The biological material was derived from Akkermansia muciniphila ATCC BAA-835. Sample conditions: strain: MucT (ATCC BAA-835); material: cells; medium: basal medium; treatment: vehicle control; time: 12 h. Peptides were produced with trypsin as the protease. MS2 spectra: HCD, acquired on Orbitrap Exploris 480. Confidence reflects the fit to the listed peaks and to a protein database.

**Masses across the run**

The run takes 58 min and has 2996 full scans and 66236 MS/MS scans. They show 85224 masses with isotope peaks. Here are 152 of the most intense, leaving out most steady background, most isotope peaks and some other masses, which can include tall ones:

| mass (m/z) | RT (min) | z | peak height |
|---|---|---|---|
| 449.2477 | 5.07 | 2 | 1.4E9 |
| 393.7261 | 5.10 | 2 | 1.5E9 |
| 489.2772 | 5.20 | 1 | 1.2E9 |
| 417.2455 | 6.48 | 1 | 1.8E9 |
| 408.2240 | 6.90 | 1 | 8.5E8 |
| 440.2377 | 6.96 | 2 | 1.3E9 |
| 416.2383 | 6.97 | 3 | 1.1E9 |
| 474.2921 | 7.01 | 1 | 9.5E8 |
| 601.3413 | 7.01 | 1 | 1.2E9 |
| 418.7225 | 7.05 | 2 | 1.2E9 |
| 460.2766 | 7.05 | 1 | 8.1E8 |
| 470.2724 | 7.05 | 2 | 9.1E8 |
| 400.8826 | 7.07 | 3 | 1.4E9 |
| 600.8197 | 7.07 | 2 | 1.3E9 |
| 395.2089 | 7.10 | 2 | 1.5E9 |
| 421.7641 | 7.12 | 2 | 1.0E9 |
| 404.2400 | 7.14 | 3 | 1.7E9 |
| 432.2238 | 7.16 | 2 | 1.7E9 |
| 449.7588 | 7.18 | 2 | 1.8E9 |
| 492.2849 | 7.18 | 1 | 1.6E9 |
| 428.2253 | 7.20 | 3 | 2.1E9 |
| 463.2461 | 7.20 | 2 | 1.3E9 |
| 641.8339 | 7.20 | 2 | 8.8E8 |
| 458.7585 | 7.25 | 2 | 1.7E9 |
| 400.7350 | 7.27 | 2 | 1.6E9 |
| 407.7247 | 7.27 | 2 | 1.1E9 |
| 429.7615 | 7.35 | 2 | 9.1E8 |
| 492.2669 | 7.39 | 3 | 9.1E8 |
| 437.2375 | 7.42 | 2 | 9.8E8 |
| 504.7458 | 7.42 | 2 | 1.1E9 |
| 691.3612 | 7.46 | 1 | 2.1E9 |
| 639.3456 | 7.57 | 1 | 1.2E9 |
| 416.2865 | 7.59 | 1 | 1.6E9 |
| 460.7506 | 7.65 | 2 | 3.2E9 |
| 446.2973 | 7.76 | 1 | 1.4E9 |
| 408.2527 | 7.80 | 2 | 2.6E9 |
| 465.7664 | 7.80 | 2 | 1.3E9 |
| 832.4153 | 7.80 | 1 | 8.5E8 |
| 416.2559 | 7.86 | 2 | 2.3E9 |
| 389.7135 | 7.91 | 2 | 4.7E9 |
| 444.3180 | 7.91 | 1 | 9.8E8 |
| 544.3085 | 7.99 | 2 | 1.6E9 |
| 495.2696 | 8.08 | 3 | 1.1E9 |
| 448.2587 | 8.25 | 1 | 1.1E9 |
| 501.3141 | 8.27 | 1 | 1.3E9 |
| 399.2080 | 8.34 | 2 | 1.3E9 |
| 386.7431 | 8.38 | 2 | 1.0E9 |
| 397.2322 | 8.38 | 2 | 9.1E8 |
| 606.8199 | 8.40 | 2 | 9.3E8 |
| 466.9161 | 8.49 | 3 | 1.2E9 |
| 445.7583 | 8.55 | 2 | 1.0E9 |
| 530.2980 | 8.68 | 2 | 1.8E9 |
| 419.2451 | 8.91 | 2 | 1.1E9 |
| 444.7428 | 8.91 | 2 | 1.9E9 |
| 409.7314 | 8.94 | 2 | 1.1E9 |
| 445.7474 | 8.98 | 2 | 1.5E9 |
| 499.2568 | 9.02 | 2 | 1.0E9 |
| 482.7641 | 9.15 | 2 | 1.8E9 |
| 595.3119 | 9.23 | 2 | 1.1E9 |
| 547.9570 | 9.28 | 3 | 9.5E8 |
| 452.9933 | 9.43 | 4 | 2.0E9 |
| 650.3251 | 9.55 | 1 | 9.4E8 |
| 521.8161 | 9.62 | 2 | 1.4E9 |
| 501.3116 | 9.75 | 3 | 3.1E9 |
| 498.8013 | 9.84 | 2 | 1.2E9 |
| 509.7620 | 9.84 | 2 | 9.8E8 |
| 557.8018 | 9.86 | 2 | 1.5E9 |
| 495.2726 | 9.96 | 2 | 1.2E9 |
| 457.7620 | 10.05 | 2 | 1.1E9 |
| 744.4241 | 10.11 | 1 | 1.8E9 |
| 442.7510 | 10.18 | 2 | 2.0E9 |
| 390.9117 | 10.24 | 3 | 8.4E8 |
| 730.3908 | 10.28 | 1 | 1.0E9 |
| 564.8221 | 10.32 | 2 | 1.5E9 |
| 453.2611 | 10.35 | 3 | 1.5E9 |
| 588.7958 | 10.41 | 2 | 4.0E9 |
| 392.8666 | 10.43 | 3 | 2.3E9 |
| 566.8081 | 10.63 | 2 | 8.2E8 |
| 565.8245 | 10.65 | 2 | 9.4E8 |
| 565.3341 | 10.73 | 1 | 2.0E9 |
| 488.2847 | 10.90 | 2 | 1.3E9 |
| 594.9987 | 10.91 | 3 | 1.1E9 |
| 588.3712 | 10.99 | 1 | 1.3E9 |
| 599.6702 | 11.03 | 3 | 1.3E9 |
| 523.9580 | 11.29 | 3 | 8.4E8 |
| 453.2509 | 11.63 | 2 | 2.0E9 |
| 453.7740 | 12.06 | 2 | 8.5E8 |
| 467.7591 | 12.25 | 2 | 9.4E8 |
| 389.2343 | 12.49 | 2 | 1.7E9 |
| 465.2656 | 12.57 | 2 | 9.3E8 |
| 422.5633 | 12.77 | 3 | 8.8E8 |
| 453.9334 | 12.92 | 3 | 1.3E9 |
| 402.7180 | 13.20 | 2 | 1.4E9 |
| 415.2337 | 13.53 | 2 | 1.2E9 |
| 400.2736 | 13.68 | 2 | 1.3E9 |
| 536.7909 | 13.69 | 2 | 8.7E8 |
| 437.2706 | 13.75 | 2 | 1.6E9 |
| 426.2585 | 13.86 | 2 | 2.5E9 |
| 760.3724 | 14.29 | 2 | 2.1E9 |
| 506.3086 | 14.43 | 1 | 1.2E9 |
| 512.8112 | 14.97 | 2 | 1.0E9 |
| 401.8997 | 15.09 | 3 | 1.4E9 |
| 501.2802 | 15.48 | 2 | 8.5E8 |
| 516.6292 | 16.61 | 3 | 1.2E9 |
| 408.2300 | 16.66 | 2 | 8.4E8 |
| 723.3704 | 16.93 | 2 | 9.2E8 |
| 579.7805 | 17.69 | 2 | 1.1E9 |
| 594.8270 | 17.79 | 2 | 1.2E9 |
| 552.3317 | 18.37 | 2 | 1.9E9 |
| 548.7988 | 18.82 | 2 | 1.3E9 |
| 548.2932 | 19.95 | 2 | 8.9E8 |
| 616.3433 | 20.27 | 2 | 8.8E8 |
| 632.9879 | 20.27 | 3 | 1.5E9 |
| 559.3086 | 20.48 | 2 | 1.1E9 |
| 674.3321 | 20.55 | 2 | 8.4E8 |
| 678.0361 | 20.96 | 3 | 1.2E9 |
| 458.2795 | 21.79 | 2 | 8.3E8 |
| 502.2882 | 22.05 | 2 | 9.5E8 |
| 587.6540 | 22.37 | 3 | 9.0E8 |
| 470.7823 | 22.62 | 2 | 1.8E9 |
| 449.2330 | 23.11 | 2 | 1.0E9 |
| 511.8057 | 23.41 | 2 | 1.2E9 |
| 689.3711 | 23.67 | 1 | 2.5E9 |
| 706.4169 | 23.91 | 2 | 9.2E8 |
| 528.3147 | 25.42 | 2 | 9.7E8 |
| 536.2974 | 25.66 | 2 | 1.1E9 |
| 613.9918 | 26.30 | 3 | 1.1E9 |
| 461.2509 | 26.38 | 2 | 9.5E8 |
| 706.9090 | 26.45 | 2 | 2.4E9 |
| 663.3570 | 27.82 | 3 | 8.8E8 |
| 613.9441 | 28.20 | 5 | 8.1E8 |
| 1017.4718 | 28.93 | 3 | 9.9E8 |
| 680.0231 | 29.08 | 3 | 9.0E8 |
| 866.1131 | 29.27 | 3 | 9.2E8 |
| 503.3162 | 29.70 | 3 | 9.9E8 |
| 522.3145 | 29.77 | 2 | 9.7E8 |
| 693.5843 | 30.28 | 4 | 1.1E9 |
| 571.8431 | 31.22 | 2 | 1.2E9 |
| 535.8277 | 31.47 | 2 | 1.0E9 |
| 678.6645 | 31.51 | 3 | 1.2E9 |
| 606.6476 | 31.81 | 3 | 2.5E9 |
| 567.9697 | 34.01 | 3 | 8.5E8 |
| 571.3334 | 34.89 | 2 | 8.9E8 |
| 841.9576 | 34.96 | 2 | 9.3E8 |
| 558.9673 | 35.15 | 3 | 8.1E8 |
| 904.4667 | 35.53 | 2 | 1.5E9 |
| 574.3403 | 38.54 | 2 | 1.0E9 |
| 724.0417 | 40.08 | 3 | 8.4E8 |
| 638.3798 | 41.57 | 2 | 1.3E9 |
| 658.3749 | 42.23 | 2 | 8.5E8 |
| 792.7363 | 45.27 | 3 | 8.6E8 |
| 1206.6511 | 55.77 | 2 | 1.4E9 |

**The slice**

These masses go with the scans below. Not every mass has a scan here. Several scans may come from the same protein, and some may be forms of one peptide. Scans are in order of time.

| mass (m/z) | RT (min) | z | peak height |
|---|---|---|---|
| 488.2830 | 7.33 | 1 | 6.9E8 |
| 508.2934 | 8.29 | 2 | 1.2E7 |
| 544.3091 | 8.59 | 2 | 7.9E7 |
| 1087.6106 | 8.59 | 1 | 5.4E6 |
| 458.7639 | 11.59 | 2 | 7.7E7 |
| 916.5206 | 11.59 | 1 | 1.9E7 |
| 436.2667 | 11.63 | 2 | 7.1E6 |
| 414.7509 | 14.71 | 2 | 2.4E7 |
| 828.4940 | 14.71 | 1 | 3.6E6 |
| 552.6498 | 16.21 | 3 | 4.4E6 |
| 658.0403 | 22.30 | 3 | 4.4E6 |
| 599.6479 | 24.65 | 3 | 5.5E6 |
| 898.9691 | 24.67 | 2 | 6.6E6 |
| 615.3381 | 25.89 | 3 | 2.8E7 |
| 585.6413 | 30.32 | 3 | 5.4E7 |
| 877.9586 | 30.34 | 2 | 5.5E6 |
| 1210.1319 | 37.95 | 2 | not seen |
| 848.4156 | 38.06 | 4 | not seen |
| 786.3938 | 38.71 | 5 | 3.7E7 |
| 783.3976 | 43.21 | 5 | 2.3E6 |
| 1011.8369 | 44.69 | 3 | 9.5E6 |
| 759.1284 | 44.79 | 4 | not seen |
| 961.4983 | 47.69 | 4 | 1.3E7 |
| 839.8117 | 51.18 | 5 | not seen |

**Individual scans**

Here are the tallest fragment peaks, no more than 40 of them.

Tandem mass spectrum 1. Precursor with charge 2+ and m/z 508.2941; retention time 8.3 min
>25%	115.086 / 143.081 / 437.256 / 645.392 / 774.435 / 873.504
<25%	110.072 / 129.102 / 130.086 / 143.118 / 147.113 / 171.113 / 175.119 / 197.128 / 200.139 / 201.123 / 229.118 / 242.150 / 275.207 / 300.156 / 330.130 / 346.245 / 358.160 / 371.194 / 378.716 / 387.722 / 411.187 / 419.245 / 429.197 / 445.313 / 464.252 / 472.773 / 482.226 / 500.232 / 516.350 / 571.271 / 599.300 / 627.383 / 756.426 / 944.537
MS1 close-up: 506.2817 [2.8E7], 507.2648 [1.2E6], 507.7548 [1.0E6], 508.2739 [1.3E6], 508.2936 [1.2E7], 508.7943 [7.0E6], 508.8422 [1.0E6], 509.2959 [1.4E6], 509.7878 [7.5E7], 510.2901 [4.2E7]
Fragment matches: a2 115.086, y1-18 129.102, y1-17 130.086, b2 143.081, internal AV-28 143.118, y1 147.113, internal AV 171.113, internal AK 200.139, internal VE-28 201.123, internal VE 229.118, b3 242.150, y2 275.207, internal AVE 300.156, internal EEA 330.130, y3 346.245, internal VEE 358.160, b4 371.194, y7-18(2+) 378.716, y7(2+) 387.722, internal AVEE 429.197, y8(2+) 437.256, y4 445.313, y9(2+) 472.773, b5-18 482.226, b5 500.232, y5 516.350, b6 571.271, y6-18 627.383, y6 645.392, y7-18 756.426, y7 774.435, y8 873.504, y9 944.537
Potential peptides: {"AAVEEAVAKK": 0.99}
Protein: Efflux transporter, RND family, MFP subunit (Amuc_2029, B2UP68)

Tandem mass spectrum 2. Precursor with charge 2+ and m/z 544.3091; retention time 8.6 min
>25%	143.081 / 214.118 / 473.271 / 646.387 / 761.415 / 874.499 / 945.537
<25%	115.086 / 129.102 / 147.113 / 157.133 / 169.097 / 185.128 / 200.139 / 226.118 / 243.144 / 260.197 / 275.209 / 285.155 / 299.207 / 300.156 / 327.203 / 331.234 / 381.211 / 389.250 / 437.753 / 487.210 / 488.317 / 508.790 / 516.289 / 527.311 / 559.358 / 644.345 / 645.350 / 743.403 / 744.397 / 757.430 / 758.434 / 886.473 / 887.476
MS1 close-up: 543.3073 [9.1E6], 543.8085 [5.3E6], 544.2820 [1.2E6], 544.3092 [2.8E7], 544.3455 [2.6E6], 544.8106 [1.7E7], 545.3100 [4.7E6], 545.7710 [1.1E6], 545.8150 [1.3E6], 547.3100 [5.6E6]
Fragment matches: a2 115.086, y1-18 129.102, b2 143.081, y1 147.113, internal AI-28 157.133, internal AI 185.128, b3 214.118, internal NK 243.144, y2 275.209, internal AVN 285.155, a4 299.207, internal AID 300.156, b4 327.203, y7(2+) 381.211, y3 389.250, y8(2+) 437.753, y9(2+) 473.271, y4 488.317, y10(2+) 508.790, y5 559.358, y6 646.387, y7-18 743.403, y7 761.415, y8 874.499, y9 945.537
Potential peptides: {"AAAIDSAVNKK": 0.99}
Protein: Efflux transporter, RND family, MFP subunit (Amuc_2029, B2UP68)
Likely also present: AKELGAGAVNR, charge 2, m/z 543.31; its peaks: b2 200.139, y5 516.289, y7 644.345, y8 757.430, y9 886.473

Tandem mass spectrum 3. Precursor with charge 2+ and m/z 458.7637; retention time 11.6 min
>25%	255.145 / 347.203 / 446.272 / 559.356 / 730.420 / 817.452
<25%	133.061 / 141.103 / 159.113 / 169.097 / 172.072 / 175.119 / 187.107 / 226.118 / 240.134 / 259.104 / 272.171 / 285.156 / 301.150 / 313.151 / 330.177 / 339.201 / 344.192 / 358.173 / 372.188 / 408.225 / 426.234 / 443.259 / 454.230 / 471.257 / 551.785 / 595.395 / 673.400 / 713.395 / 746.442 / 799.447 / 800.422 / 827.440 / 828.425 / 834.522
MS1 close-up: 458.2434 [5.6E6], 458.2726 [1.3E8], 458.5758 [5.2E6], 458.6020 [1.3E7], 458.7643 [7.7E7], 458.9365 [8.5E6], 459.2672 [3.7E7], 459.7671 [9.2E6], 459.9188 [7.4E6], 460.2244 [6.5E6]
Fragment matches: a2 159.113, b2-18 169.097, internal GN 172.072, y1 175.119, b2 187.107, b3-18 226.118, internal SGN 259.104, internal GNI 285.156, y3-17 330.177, y3 347.203, b4 358.173, a5 443.259, y4 446.272, b5-17 454.230, b5 471.257, y5 559.356, y6 673.400, y7-17 713.395, y7 730.420, y8-18 799.447, y8-17 800.422, y8 817.452
Potential peptides: {"VSGNIVATR": 0.99}
Protein: Efflux transporter, RND family, MFP subunit (Amuc_2029, B2UP68)
Likely also present: KKAPAVPAAPAAPAN, charge 3, m/z 458.60; its peaks: y1 133.061, y3 301.150, y4 372.188, b6 595.395, b9 834.522

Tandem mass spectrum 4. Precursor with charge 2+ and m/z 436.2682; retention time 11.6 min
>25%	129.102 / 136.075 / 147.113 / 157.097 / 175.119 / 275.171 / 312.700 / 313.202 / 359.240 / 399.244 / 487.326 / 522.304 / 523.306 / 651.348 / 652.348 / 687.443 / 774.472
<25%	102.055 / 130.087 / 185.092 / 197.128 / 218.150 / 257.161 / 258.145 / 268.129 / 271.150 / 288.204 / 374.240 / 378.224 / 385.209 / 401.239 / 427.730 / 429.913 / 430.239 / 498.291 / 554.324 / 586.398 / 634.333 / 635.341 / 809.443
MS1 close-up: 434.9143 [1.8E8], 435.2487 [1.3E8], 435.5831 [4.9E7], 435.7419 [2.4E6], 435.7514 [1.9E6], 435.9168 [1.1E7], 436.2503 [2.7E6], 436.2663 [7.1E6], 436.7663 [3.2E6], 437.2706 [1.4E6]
Fragment matches: y1-18 129.102, y1-17 130.087, y1 147.113, a2 157.097, b2 185.092, y2-18 257.161, a3 258.145, b3-18 268.129, y2 275.171, y3 374.240, b4 385.209, internal STVL 401.239, y4 487.326, b5 498.291, y5 586.398, y6 687.443, y7 774.472
Potential peptides: {"PSTVLVQK": 0.99}
Protein: Efflux transporter, RND family, MFP subunit (Amuc_2029, B2UP68)

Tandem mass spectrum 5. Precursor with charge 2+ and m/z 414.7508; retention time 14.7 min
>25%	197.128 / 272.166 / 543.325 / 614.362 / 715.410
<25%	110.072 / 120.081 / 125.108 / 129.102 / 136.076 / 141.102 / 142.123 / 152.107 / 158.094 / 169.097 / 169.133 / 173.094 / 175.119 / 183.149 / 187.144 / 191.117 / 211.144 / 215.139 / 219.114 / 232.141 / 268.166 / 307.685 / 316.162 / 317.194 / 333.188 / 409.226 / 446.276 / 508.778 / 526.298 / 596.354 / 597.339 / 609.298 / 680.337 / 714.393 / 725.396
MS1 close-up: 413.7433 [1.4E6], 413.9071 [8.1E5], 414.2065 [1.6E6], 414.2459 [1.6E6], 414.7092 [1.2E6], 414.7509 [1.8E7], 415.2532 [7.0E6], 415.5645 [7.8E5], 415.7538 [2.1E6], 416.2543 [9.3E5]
Fragment matches: internal AP-28 141.102, y1-17 158.094, internal AP 169.097, internal TA 173.094, y1 175.119, internal PI-28 183.149, a2 187.144, b2-18 197.128, internal PI 211.144, b2 215.139, y2 232.141, b3-18 268.166, y5(2+) 272.166, y6(2+) 307.685, y3-17 316.162, y3 333.188, y4 446.276, y5-17 526.298, y5 543.325, y6-18 596.354, y6-17 597.339, y6 614.362, y7 715.410
Potential peptides: {"LTAPITGR": 0.99}
Protein: Efflux transporter, RND family, MFP subunit (Amuc_2029, B2UP68)

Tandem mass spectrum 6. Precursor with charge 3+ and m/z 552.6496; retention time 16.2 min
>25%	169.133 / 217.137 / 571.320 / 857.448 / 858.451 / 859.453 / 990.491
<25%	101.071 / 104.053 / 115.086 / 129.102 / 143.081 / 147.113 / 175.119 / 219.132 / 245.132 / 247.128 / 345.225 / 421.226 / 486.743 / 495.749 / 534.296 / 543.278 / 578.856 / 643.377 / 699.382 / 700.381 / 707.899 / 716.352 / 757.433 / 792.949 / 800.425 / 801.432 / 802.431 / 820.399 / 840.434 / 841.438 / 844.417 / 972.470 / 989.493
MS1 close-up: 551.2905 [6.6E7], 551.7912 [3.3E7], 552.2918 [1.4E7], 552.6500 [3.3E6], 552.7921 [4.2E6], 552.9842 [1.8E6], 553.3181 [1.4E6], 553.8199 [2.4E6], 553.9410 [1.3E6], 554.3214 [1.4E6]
Compared with scan 1, this peptide measures about 640.35 Da heavier. Recurring here: that scan's b2 and y1. Shifted by that mass, divided by the ion's charge: scan 1's y7(2+) to 707.899 (y13(2+) here), y8(2+) to 757.433 (y14(2+) here), y9(2+) to 792.949 (y15(2+) here).
Fragment matches: Q immonium 101.071, a2 115.086, y1-18 129.102, b2 143.081, y1 147.113, y11(2+) 578.856, y12(2+) 643.377, y13-17(2+) 699.382, y13(2+) 707.899, y14(2+) 757.433, y15(2+) 792.949
Potential peptides: {"AAVEEAVAKKAQLEAK": 0.90}
Protein: Efflux transporter, RND family, MFP subunit (Amuc_2029, B2UP68)
Likely also present: IMGTQPEGIR, charge 2, m/z 551.29; its peaks: y1 175.119, b2 245.132, y3 345.225, y5 571.320, y7 800.425, y8 857.448

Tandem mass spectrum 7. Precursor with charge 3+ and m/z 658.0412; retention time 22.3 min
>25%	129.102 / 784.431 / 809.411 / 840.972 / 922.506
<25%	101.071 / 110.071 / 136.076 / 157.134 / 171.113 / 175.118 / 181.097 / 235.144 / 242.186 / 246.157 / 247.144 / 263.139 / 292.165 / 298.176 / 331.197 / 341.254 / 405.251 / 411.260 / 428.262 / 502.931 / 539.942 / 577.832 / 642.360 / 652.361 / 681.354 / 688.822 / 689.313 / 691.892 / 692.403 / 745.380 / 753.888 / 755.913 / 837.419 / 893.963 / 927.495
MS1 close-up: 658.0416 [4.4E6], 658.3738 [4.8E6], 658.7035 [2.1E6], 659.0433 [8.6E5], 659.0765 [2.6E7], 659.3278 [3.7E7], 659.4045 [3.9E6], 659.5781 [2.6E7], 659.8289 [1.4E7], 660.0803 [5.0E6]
Fragment matches: Q immonium 101.071, Y immonium 136.076, internal IG 171.113, y1 175.118, b2 292.165, b3 405.251, y7(2+) 428.262, y10(2+) 577.832, y11(2+) 642.360, p-17(3+) 652.361, y12(2+) 691.892, y13(2+) 755.913, y14(2+) 784.431, y15(2+) 840.972, y16(2+) 922.506
Potential peptides: {"KYIGQVEAIDRVTVQPR": 0.99}
Protein: Efflux transporter, RND family, MFP subunit (Amuc_2029, B2UP68)

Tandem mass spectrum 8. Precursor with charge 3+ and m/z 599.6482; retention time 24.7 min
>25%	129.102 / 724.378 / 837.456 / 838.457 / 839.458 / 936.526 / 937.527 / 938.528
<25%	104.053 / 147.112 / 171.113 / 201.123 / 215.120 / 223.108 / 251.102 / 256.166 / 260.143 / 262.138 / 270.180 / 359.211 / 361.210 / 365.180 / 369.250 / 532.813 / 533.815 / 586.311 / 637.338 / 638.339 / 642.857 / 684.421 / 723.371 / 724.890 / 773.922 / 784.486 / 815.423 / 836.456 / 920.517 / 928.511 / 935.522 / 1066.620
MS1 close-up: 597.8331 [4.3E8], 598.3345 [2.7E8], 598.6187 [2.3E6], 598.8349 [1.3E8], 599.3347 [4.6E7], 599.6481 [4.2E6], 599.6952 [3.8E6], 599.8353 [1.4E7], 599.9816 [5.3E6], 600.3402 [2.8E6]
Fragment matches: a2 223.108, b2 251.102, y10(2+) 586.311, y11(2+) 642.857, y12(2+) 724.378, y13(2+) 773.922
Potential peptides: {"SYVYIVNDQGVVERR": 0.90}
Protein: Efflux transporter, RND family, MFP subunit (Amuc_2029, B2UP68)

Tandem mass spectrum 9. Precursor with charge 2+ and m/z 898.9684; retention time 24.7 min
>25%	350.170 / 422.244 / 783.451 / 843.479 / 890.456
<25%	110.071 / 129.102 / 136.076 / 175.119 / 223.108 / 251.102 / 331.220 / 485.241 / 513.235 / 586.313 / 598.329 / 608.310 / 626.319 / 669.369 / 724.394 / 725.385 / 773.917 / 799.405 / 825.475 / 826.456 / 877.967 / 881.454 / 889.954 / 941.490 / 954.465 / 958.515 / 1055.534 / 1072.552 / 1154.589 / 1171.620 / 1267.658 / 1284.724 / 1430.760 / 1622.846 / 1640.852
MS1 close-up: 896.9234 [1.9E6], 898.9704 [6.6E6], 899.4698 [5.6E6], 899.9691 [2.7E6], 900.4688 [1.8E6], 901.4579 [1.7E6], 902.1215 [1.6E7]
Same neutral mass as scan 8, in a different charge state and at about the same time. The peaks in common include scan 8's b2, y10(2+), y12(2+) and y13(2+).
Fragment matches: Y immonium 136.076, y1 175.119, a2 223.108, b2 251.102, y2 331.220, b3 350.170, y7(2+) 422.244, a4 485.241, b4 513.235, y10(2+) 586.313, b5-18 608.310, b5 626.319, y12(2+) 724.394, b6 725.385, y13(2+) 773.917, y7-18 825.475, y7-17 826.456, y7 843.479, p-18(2+) 889.954, p-17(2+) 890.456, y8-17 941.490, b8 954.465, y8 958.515, y9-17 1055.534, y9 1072.552, y10-17 1154.589, y10 1171.620
Potential peptides: {"SYVYIVNDQGVVERR": 0.99}
Protein: Efflux transporter, RND family, MFP subunit (Amuc_2029, B2UP68)

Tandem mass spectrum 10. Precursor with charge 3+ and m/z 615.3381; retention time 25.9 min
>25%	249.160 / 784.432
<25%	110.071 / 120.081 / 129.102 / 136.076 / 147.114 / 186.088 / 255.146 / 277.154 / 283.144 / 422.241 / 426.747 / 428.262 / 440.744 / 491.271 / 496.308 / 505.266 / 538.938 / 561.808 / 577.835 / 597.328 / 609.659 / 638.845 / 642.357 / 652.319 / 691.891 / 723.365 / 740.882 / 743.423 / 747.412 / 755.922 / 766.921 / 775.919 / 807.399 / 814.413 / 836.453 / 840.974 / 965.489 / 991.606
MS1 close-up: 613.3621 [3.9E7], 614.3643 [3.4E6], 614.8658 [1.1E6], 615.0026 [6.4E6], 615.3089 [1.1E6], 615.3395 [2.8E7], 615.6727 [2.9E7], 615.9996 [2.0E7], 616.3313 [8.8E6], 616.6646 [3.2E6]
Compared with scan 7, the neutral mass is about 128.11 Da lighter. Shared peaks include that scan's y7(2+), y10(2+), y11(2+), y12(2+), y13(2+), y14(2+) and y15(2+).
Fragment matches: Y immonium 136.076, internal GQ 186.088, a2 249.160, y2-17 255.146, b2 277.154, y7(2+) 428.262, y10(2+) 577.835, p-17(3+) 609.659, y11(2+) 642.357, y12(2+) 691.891, y13-17(2+) 747.412, y13(2+) 755.922, y14-17(2+) 775.919, y14(2+) 784.432, y15(2+) 840.974
Potential peptides: {"YIGQVEAIDRVTVQPR": 0.90}
Protein: Efflux transporter, RND family, MFP subunit (Amuc_2029, B2UP68)

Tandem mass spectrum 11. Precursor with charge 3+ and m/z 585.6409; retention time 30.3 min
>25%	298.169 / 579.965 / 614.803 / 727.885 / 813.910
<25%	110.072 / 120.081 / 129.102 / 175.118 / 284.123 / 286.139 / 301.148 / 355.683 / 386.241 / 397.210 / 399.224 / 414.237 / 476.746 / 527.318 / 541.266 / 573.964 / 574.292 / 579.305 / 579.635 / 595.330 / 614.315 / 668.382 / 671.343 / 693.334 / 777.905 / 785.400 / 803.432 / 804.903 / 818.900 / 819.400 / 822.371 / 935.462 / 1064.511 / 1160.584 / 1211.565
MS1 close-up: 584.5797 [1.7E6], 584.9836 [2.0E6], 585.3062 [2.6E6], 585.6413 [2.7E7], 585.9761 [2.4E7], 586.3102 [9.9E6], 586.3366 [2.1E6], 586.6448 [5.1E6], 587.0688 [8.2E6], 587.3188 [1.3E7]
Fragment matches: F immonium 120.081, y1 175.118, b3-17 284.123, internal GDL 286.139, y4(2+) 298.169, b3 301.148, y5(2+) 355.683, a4 386.241, b4-17 397.210, internal GDLL 399.224, b4 414.237, y7(2+) 476.746, b5 527.318, y8(2+) 541.266, p-18(3+) 579.635, p-17(3+) 579.965, y4 595.330, y9(2+) 614.803, y10(2+) 671.343, y5-17 693.334, y11(2+) 727.885, y12(2+) 785.400, b7 803.432, y13-18(2+) 804.903, y13(2+) 813.910, y6-17 822.371, y7-17 935.462, b10 1160.584, y9-17 1211.565
Potential peptides: {"KGDLLFEIEDTRYR": 0.99}
Protein: Efflux transporter, RND family, MFP subunit (Amuc_2029, B2UP68)

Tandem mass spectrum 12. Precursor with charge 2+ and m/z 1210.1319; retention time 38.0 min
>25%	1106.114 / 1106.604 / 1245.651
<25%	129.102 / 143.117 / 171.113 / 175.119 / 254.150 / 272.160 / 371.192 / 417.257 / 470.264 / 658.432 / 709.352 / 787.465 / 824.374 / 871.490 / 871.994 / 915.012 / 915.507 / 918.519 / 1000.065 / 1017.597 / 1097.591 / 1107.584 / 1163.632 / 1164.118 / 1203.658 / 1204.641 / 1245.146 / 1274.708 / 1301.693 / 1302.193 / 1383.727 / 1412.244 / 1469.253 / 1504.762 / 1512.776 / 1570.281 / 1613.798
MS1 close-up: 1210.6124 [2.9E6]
Fragment matches: -
Potential peptides: not identified
Part of the spectrum fits: AVTMSDSNGYIYDPDGISPEKLAWVMELKNKR, charge 3, m/z 1209.94; its peaks: b2 171.113, y1 175.119, b3 272.160, y3 417.257, y5 658.432, y7 918.519, y10 1274.708

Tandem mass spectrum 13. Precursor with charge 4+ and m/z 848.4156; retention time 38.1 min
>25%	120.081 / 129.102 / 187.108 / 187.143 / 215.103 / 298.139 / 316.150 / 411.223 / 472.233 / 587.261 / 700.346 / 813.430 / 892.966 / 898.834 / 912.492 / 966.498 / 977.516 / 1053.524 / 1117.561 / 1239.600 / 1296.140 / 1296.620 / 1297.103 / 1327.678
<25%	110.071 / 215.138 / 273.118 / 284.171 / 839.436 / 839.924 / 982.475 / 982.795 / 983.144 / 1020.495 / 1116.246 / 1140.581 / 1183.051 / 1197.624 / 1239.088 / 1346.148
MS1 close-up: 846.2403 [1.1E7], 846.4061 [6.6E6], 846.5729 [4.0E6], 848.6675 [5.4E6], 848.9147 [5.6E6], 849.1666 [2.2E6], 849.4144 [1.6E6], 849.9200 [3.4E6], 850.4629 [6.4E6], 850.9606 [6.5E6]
Fragment matches: H immonium 110.071, F immonium 120.081, y1-18 129.102, a2 187.108, internal TL-28 187.143, b2 215.103, internal TL 215.138, internal GNT 273.118, y2 284.171, b3-18 298.139, b3 316.150, b4-18 411.223, y4 472.233, y5 587.261, y6 700.346, y7 813.430, y17(2+) 892.966, y8 912.492, y18(2+) 966.498, y19(2+) 1053.524, y20(2+) 1117.561, y11 1197.624, y22(2+) 1239.088, y22(2+) 13C 1239.600, b25(2+) 1346.148
Potential peptides: {"DVTLGNTVNNEQC[Propionamide]FSSGVKEGEVVIIDGMHK": 0.90}
Protein: Efflux transporter, RND family, MFP subunit (Amuc_2029, B2UP68)

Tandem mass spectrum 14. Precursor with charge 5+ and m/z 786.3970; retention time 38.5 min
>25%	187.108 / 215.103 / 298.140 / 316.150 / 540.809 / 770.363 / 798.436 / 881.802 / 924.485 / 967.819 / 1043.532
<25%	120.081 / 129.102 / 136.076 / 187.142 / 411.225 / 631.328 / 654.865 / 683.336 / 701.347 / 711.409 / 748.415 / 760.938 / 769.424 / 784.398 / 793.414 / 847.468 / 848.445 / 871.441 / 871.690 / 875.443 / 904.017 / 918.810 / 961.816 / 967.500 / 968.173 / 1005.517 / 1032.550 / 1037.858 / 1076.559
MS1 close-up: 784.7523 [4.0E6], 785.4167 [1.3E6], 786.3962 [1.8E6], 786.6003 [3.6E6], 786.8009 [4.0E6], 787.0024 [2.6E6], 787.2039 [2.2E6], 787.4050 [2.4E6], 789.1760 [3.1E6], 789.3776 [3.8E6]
Fragment matches: F immonium 120.081, y1-18 129.102, a2 187.108, b2 215.103, b3-18 298.140, b3 316.150, b4-18 411.225, y10(2+) 540.809, y12(2+) 654.865, b7-18 683.336, b7 701.347, y13(2+) 711.409, y14(2+) 760.938, y22(3+) 769.424, y23(3+) 798.436, y24(3+) 847.468, y25(3+) 881.802, y26(3+) 924.485, y27(3+) 967.500, y28(3+) 1005.517, y29(3+) 1043.532, y30(3+) 1076.559
Potential peptides: {"DVTLGNTVNNEQCFSSGVKEGEVVIIDGMHKVRPGAK": 0.90}
Protein: Efflux transporter, RND family, MFP subunit (Amuc_2029, B2UP68)

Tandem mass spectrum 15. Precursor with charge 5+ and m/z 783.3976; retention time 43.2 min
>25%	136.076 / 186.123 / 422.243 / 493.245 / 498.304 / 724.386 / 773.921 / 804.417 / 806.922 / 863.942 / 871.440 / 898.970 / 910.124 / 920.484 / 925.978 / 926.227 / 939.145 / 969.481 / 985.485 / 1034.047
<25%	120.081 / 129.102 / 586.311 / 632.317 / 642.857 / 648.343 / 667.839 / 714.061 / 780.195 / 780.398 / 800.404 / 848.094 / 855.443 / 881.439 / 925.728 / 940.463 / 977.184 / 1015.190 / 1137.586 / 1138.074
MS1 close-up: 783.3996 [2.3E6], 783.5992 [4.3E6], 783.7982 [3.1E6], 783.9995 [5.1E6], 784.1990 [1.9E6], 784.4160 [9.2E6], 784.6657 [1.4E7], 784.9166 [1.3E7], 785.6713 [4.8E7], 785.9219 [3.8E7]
Against scan 8, the neutral mass is about 2116.03 Da heavier. The peaks in common include that scan's y10(2+), y11(2+), y12(2+) and y13(2+).
Fragment matches: F immonium 120.081, Y immonium 136.076, a2 186.123, y7(2+) 422.243, b9(2+) 493.245, y10(2+) 586.311, b5 632.317, y11(2+) 642.857, y12(2+) 724.386, y13(2+) 773.921, b7 800.404, y20(3+) 804.417, y21(3+) 848.094, y14(2+) 855.443, b8 871.440, y15(2+) 898.970, y23(3+) 910.124, y24(3+) 939.145, b9 985.485, y19(2+) 1137.586
Potential peptides: {"NVDRFPAANISSVMHDAYKSYVYIVNDQGVVERR": 0.90}
Protein: Efflux transporter, RND family, MFP subunit (Amuc_2029, B2UP68)

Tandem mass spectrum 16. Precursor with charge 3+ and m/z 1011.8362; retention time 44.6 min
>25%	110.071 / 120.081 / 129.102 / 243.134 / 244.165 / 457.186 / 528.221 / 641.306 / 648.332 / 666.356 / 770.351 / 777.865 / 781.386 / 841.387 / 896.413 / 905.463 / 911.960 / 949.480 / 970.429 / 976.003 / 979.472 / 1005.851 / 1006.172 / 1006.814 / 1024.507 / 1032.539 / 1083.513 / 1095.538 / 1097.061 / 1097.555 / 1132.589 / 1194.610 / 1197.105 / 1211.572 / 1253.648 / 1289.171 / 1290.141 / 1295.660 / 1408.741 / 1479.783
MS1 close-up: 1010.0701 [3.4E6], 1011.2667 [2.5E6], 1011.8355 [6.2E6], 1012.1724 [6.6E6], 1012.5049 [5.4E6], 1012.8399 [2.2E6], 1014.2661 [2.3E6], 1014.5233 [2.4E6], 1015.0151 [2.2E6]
Fragment matches: H immonium 110.071, internal LE 243.134, b4 457.186, b5 528.221, b6 641.306, y11(2+) 648.332, y5 666.356, b7 770.351, b15(2+) 777.865, y6 781.386, b8 841.387, y7 896.413, y25(3+) 905.463, y17(2+) 911.960, b9 970.429, y18(2+) 976.003, p-17(3+) 1006.172, y8 1024.507, y19(2+) 1032.539, b10 1083.513, y9 1095.538, y20(2+) 1097.061, y20(2+) 13C 1097.555, y21(2+) 1132.589, y10 1194.610, y22(2+) 1197.105, b11 1211.572, y23(2+) 1253.648, y24(2+) 1289.171, y11 1295.660, y12 1408.741, y13 1479.783
Potential peptides: {"STMHALEAEIQSANAAITVAKDDLNYTR": 0.99}
Protein: Efflux transporter, RND family, MFP subunit (Amuc_2029, B2UP68)

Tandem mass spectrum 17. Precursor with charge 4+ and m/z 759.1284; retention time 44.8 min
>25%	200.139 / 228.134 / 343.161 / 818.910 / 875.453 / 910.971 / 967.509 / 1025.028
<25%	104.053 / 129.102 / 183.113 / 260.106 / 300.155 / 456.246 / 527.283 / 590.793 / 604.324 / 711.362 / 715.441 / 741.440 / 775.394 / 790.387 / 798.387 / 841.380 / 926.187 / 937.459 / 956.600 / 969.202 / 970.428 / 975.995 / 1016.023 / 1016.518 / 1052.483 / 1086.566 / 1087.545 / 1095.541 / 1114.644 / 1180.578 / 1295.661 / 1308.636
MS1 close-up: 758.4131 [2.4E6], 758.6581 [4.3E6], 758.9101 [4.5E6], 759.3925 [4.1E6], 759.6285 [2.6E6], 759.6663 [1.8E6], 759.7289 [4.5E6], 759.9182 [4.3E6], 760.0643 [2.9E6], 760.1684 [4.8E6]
The same neutral mass as scan 16, at another charge and at about the same time. Shared peaks include that scan's b8, b9, y9, y11 and y18(2+).
Fragment matches: M immonium 104.053, b8 841.380, b9 970.428, y18(2+) 975.995, y9 1095.541, y11 1295.661
Potential peptides: {"STMHALEAEIQSANAAITVAKDDLNYTR": 0.60}
Protein: Efflux transporter, RND family, MFP subunit (Amuc_2029, B2UP68), if the peptide is right
Likely also present: NLDLALSQIQKDFGENAIMR, charge 3, m/z 759.40; its peaks: b2 228.134, b3 343.161, b4 456.246, b5 527.283, y5 604.324, y7 790.387, y8 937.459, y9 1052.483, y10 1180.578, y11 1308.636

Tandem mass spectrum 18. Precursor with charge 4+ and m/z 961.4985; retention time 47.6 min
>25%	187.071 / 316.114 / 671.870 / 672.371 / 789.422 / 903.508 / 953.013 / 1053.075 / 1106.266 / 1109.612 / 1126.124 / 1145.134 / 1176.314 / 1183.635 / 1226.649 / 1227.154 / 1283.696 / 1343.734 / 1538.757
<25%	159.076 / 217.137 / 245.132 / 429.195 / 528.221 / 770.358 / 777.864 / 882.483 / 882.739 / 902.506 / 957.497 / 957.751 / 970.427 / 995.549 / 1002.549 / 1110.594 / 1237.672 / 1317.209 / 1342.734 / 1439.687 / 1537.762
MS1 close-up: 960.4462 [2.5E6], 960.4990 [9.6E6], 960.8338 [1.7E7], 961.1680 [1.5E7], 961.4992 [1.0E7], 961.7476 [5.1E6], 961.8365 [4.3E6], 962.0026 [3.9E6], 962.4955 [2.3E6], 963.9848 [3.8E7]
Compared with scan 16, this peptide measures about 809.48 Da heavier. The peaks in common include that scan's b5, b7, b9 and b15(2+). Shifted by that mass, divided by the ion's charge: scan 16's y11(2+) to 1053.075 (y19(2+) here).
Fragment matches: b5 528.221, b7 770.358, b15(2+) 777.864, y17(2+) 953.013, b9 970.427, y18(2+) 1002.549, y19(2+) 1053.075, y20(2+) 1109.612, y21(2+) 1145.134, y23(2+) 1237.672
Potential peptides: {"STMHALEAEIQSANAAITVAKDDLNYTRLTAPITGR": 0.90}
Protein: Efflux transporter, RND family, MFP subunit (Amuc_2029, B2UP68)
Likely also present: DAELSDFIYRVEVPTELISEVRNGK, charge 3, m/z 960.50; its peaks: b2 187.071, b3 316.114, b4 429.195, y7 789.422, y8 902.506, y12 1342.734, b13 1537.762

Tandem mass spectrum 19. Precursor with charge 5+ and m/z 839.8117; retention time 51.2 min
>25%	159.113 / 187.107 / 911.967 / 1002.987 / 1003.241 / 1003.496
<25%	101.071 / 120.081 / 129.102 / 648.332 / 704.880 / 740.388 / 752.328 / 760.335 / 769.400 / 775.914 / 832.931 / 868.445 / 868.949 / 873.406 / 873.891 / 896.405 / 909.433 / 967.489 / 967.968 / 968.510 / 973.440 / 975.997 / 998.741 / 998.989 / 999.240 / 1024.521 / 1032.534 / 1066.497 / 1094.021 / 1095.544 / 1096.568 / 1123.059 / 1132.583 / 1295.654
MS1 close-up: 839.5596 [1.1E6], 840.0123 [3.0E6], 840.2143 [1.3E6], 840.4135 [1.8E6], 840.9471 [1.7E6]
Relative to scan 16, the neutral mass is about 1161.54 Da heavier. Recurring here: scan 16's y8, y9, y11, y11(2+), y17(2+), y18(2+), y19(2+) and y21(2+).
Fragment matches: Q immonium 101.071, a2 159.113, b2 187.107, y11(2+) 648.332, y12(2+) 704.880, y13(2+) 740.388, y14(2+) 775.914, y15(2+) 832.931, y16(2+) 868.445, y16(2+) 13C 868.949, y7 896.405, y17(2+) 911.967, y18-17(2+) 967.489, y18(2+) 975.997, y8 1024.521, y19(2+) 1032.534, b20(2+) 1066.497, y9 1095.544, y21(2+) 1132.583, y11 1295.654
Potential peptides: {"SVSMDTVENAKSTMHALEAEIQSANAAITVAKDDLNYTR": 0.90}
Protein: Efflux transporter, RND family, MFP subunit (Amuc_2029, B2UP68)

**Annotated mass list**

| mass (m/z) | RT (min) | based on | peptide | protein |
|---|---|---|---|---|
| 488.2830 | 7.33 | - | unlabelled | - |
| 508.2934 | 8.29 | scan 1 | AAVEEAVAKK | Efflux transporter, RND family, MFP subunit (B2UP68) |
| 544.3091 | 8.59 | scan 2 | AAAIDSAVNKK | Efflux transporter, RND family, MFP subunit (B2UP68) |
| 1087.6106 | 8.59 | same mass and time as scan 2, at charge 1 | AAAIDSAVNKK | Efflux transporter, RND family, MFP subunit (B2UP68) |
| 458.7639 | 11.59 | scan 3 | VSGNIVATR | Efflux transporter, RND family, MFP subunit (B2UP68) |
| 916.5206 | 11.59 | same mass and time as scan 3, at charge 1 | VSGNIVATR | Efflux transporter, RND family, MFP subunit (B2UP68) |
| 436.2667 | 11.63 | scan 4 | PSTVLVQK | Efflux transporter, RND family, MFP subunit (B2UP68) |
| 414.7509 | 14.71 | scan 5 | LTAPITGR | Efflux transporter, RND family, MFP subunit (B2UP68) |
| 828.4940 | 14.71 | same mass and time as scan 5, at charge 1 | LTAPITGR | Efflux transporter, RND family, MFP subunit (B2UP68) |
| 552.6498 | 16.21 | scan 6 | AAVEEAVAKKAQLEAK | Efflux transporter, RND family, MFP subunit (B2UP68) |
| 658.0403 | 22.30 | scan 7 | KYIGQVEAIDRVTVQPR | Efflux transporter, RND family, MFP subunit (B2UP68) |
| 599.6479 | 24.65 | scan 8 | SYVYIVNDQGVVERR | Efflux transporter, RND family, MFP subunit (B2UP68) |
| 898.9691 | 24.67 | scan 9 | SYVYIVNDQGVVERR | Efflux transporter, RND family, MFP subunit (B2UP68) |
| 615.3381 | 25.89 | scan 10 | YIGQVEAIDRVTVQPR | Efflux transporter, RND family, MFP subunit (B2UP68) |
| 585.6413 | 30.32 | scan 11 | KGDLLFEIEDTRYR | Efflux transporter, RND family, MFP subunit (B2UP68) |
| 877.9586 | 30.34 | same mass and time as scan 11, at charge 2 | KGDLLFEIEDTRYR | Efflux transporter, RND family, MFP subunit (B2UP68) |
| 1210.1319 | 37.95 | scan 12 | unlabelled | - |
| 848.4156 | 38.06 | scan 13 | DVTLGNTVNNEQC[Propionamide]FSSGVKEGEVVIIDGMHK | Efflux transporter, RND family, MFP subunit (B2UP68) |
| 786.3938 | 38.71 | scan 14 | DVTLGNTVNNEQCFSSGVKEGEVVIIDGMHKVRPGAK | Efflux transporter, RND family, MFP subunit (B2UP68) |
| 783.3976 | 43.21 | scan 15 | NVDRFPAANISSVMHDAYKSYVYIVNDQGVVERR | Efflux transporter, RND family, MFP subunit (B2UP68) |
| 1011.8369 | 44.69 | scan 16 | STMHALEAEIQSANAAITVAKDDLNYTR | Efflux transporter, RND family, MFP subunit (B2UP68) |
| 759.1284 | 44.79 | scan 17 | STMHALEAEIQSANAAITVAKDDLNYTR (uncertain) | Efflux transporter, RND family, MFP subunit (B2UP68), if the peptide is right |
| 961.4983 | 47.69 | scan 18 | STMHALEAEIQSANAAITVAKDDLNYTRLTAPITGR | Efflux transporter, RND family, MFP subunit (B2UP68) |
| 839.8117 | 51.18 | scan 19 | SVSMDTVENAKSTMHALEAEIQSANAAITVAKDDLNYTR | Efflux transporter, RND family, MFP subunit (B2UP68) |

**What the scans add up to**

- Scans 1, 2, 3, 4, 5, 6, 7, 8, 9, 10, 11, 13, 14, 15, 16, 18 and 19: 16 peptides of Efflux transporter, RND family, MFP subunit (Amuc_2029, B2UP68). These scans cover residues 41-84, 93-122, 141-187 and 299-369 of its 378 residues. Scan 17 may belong here too.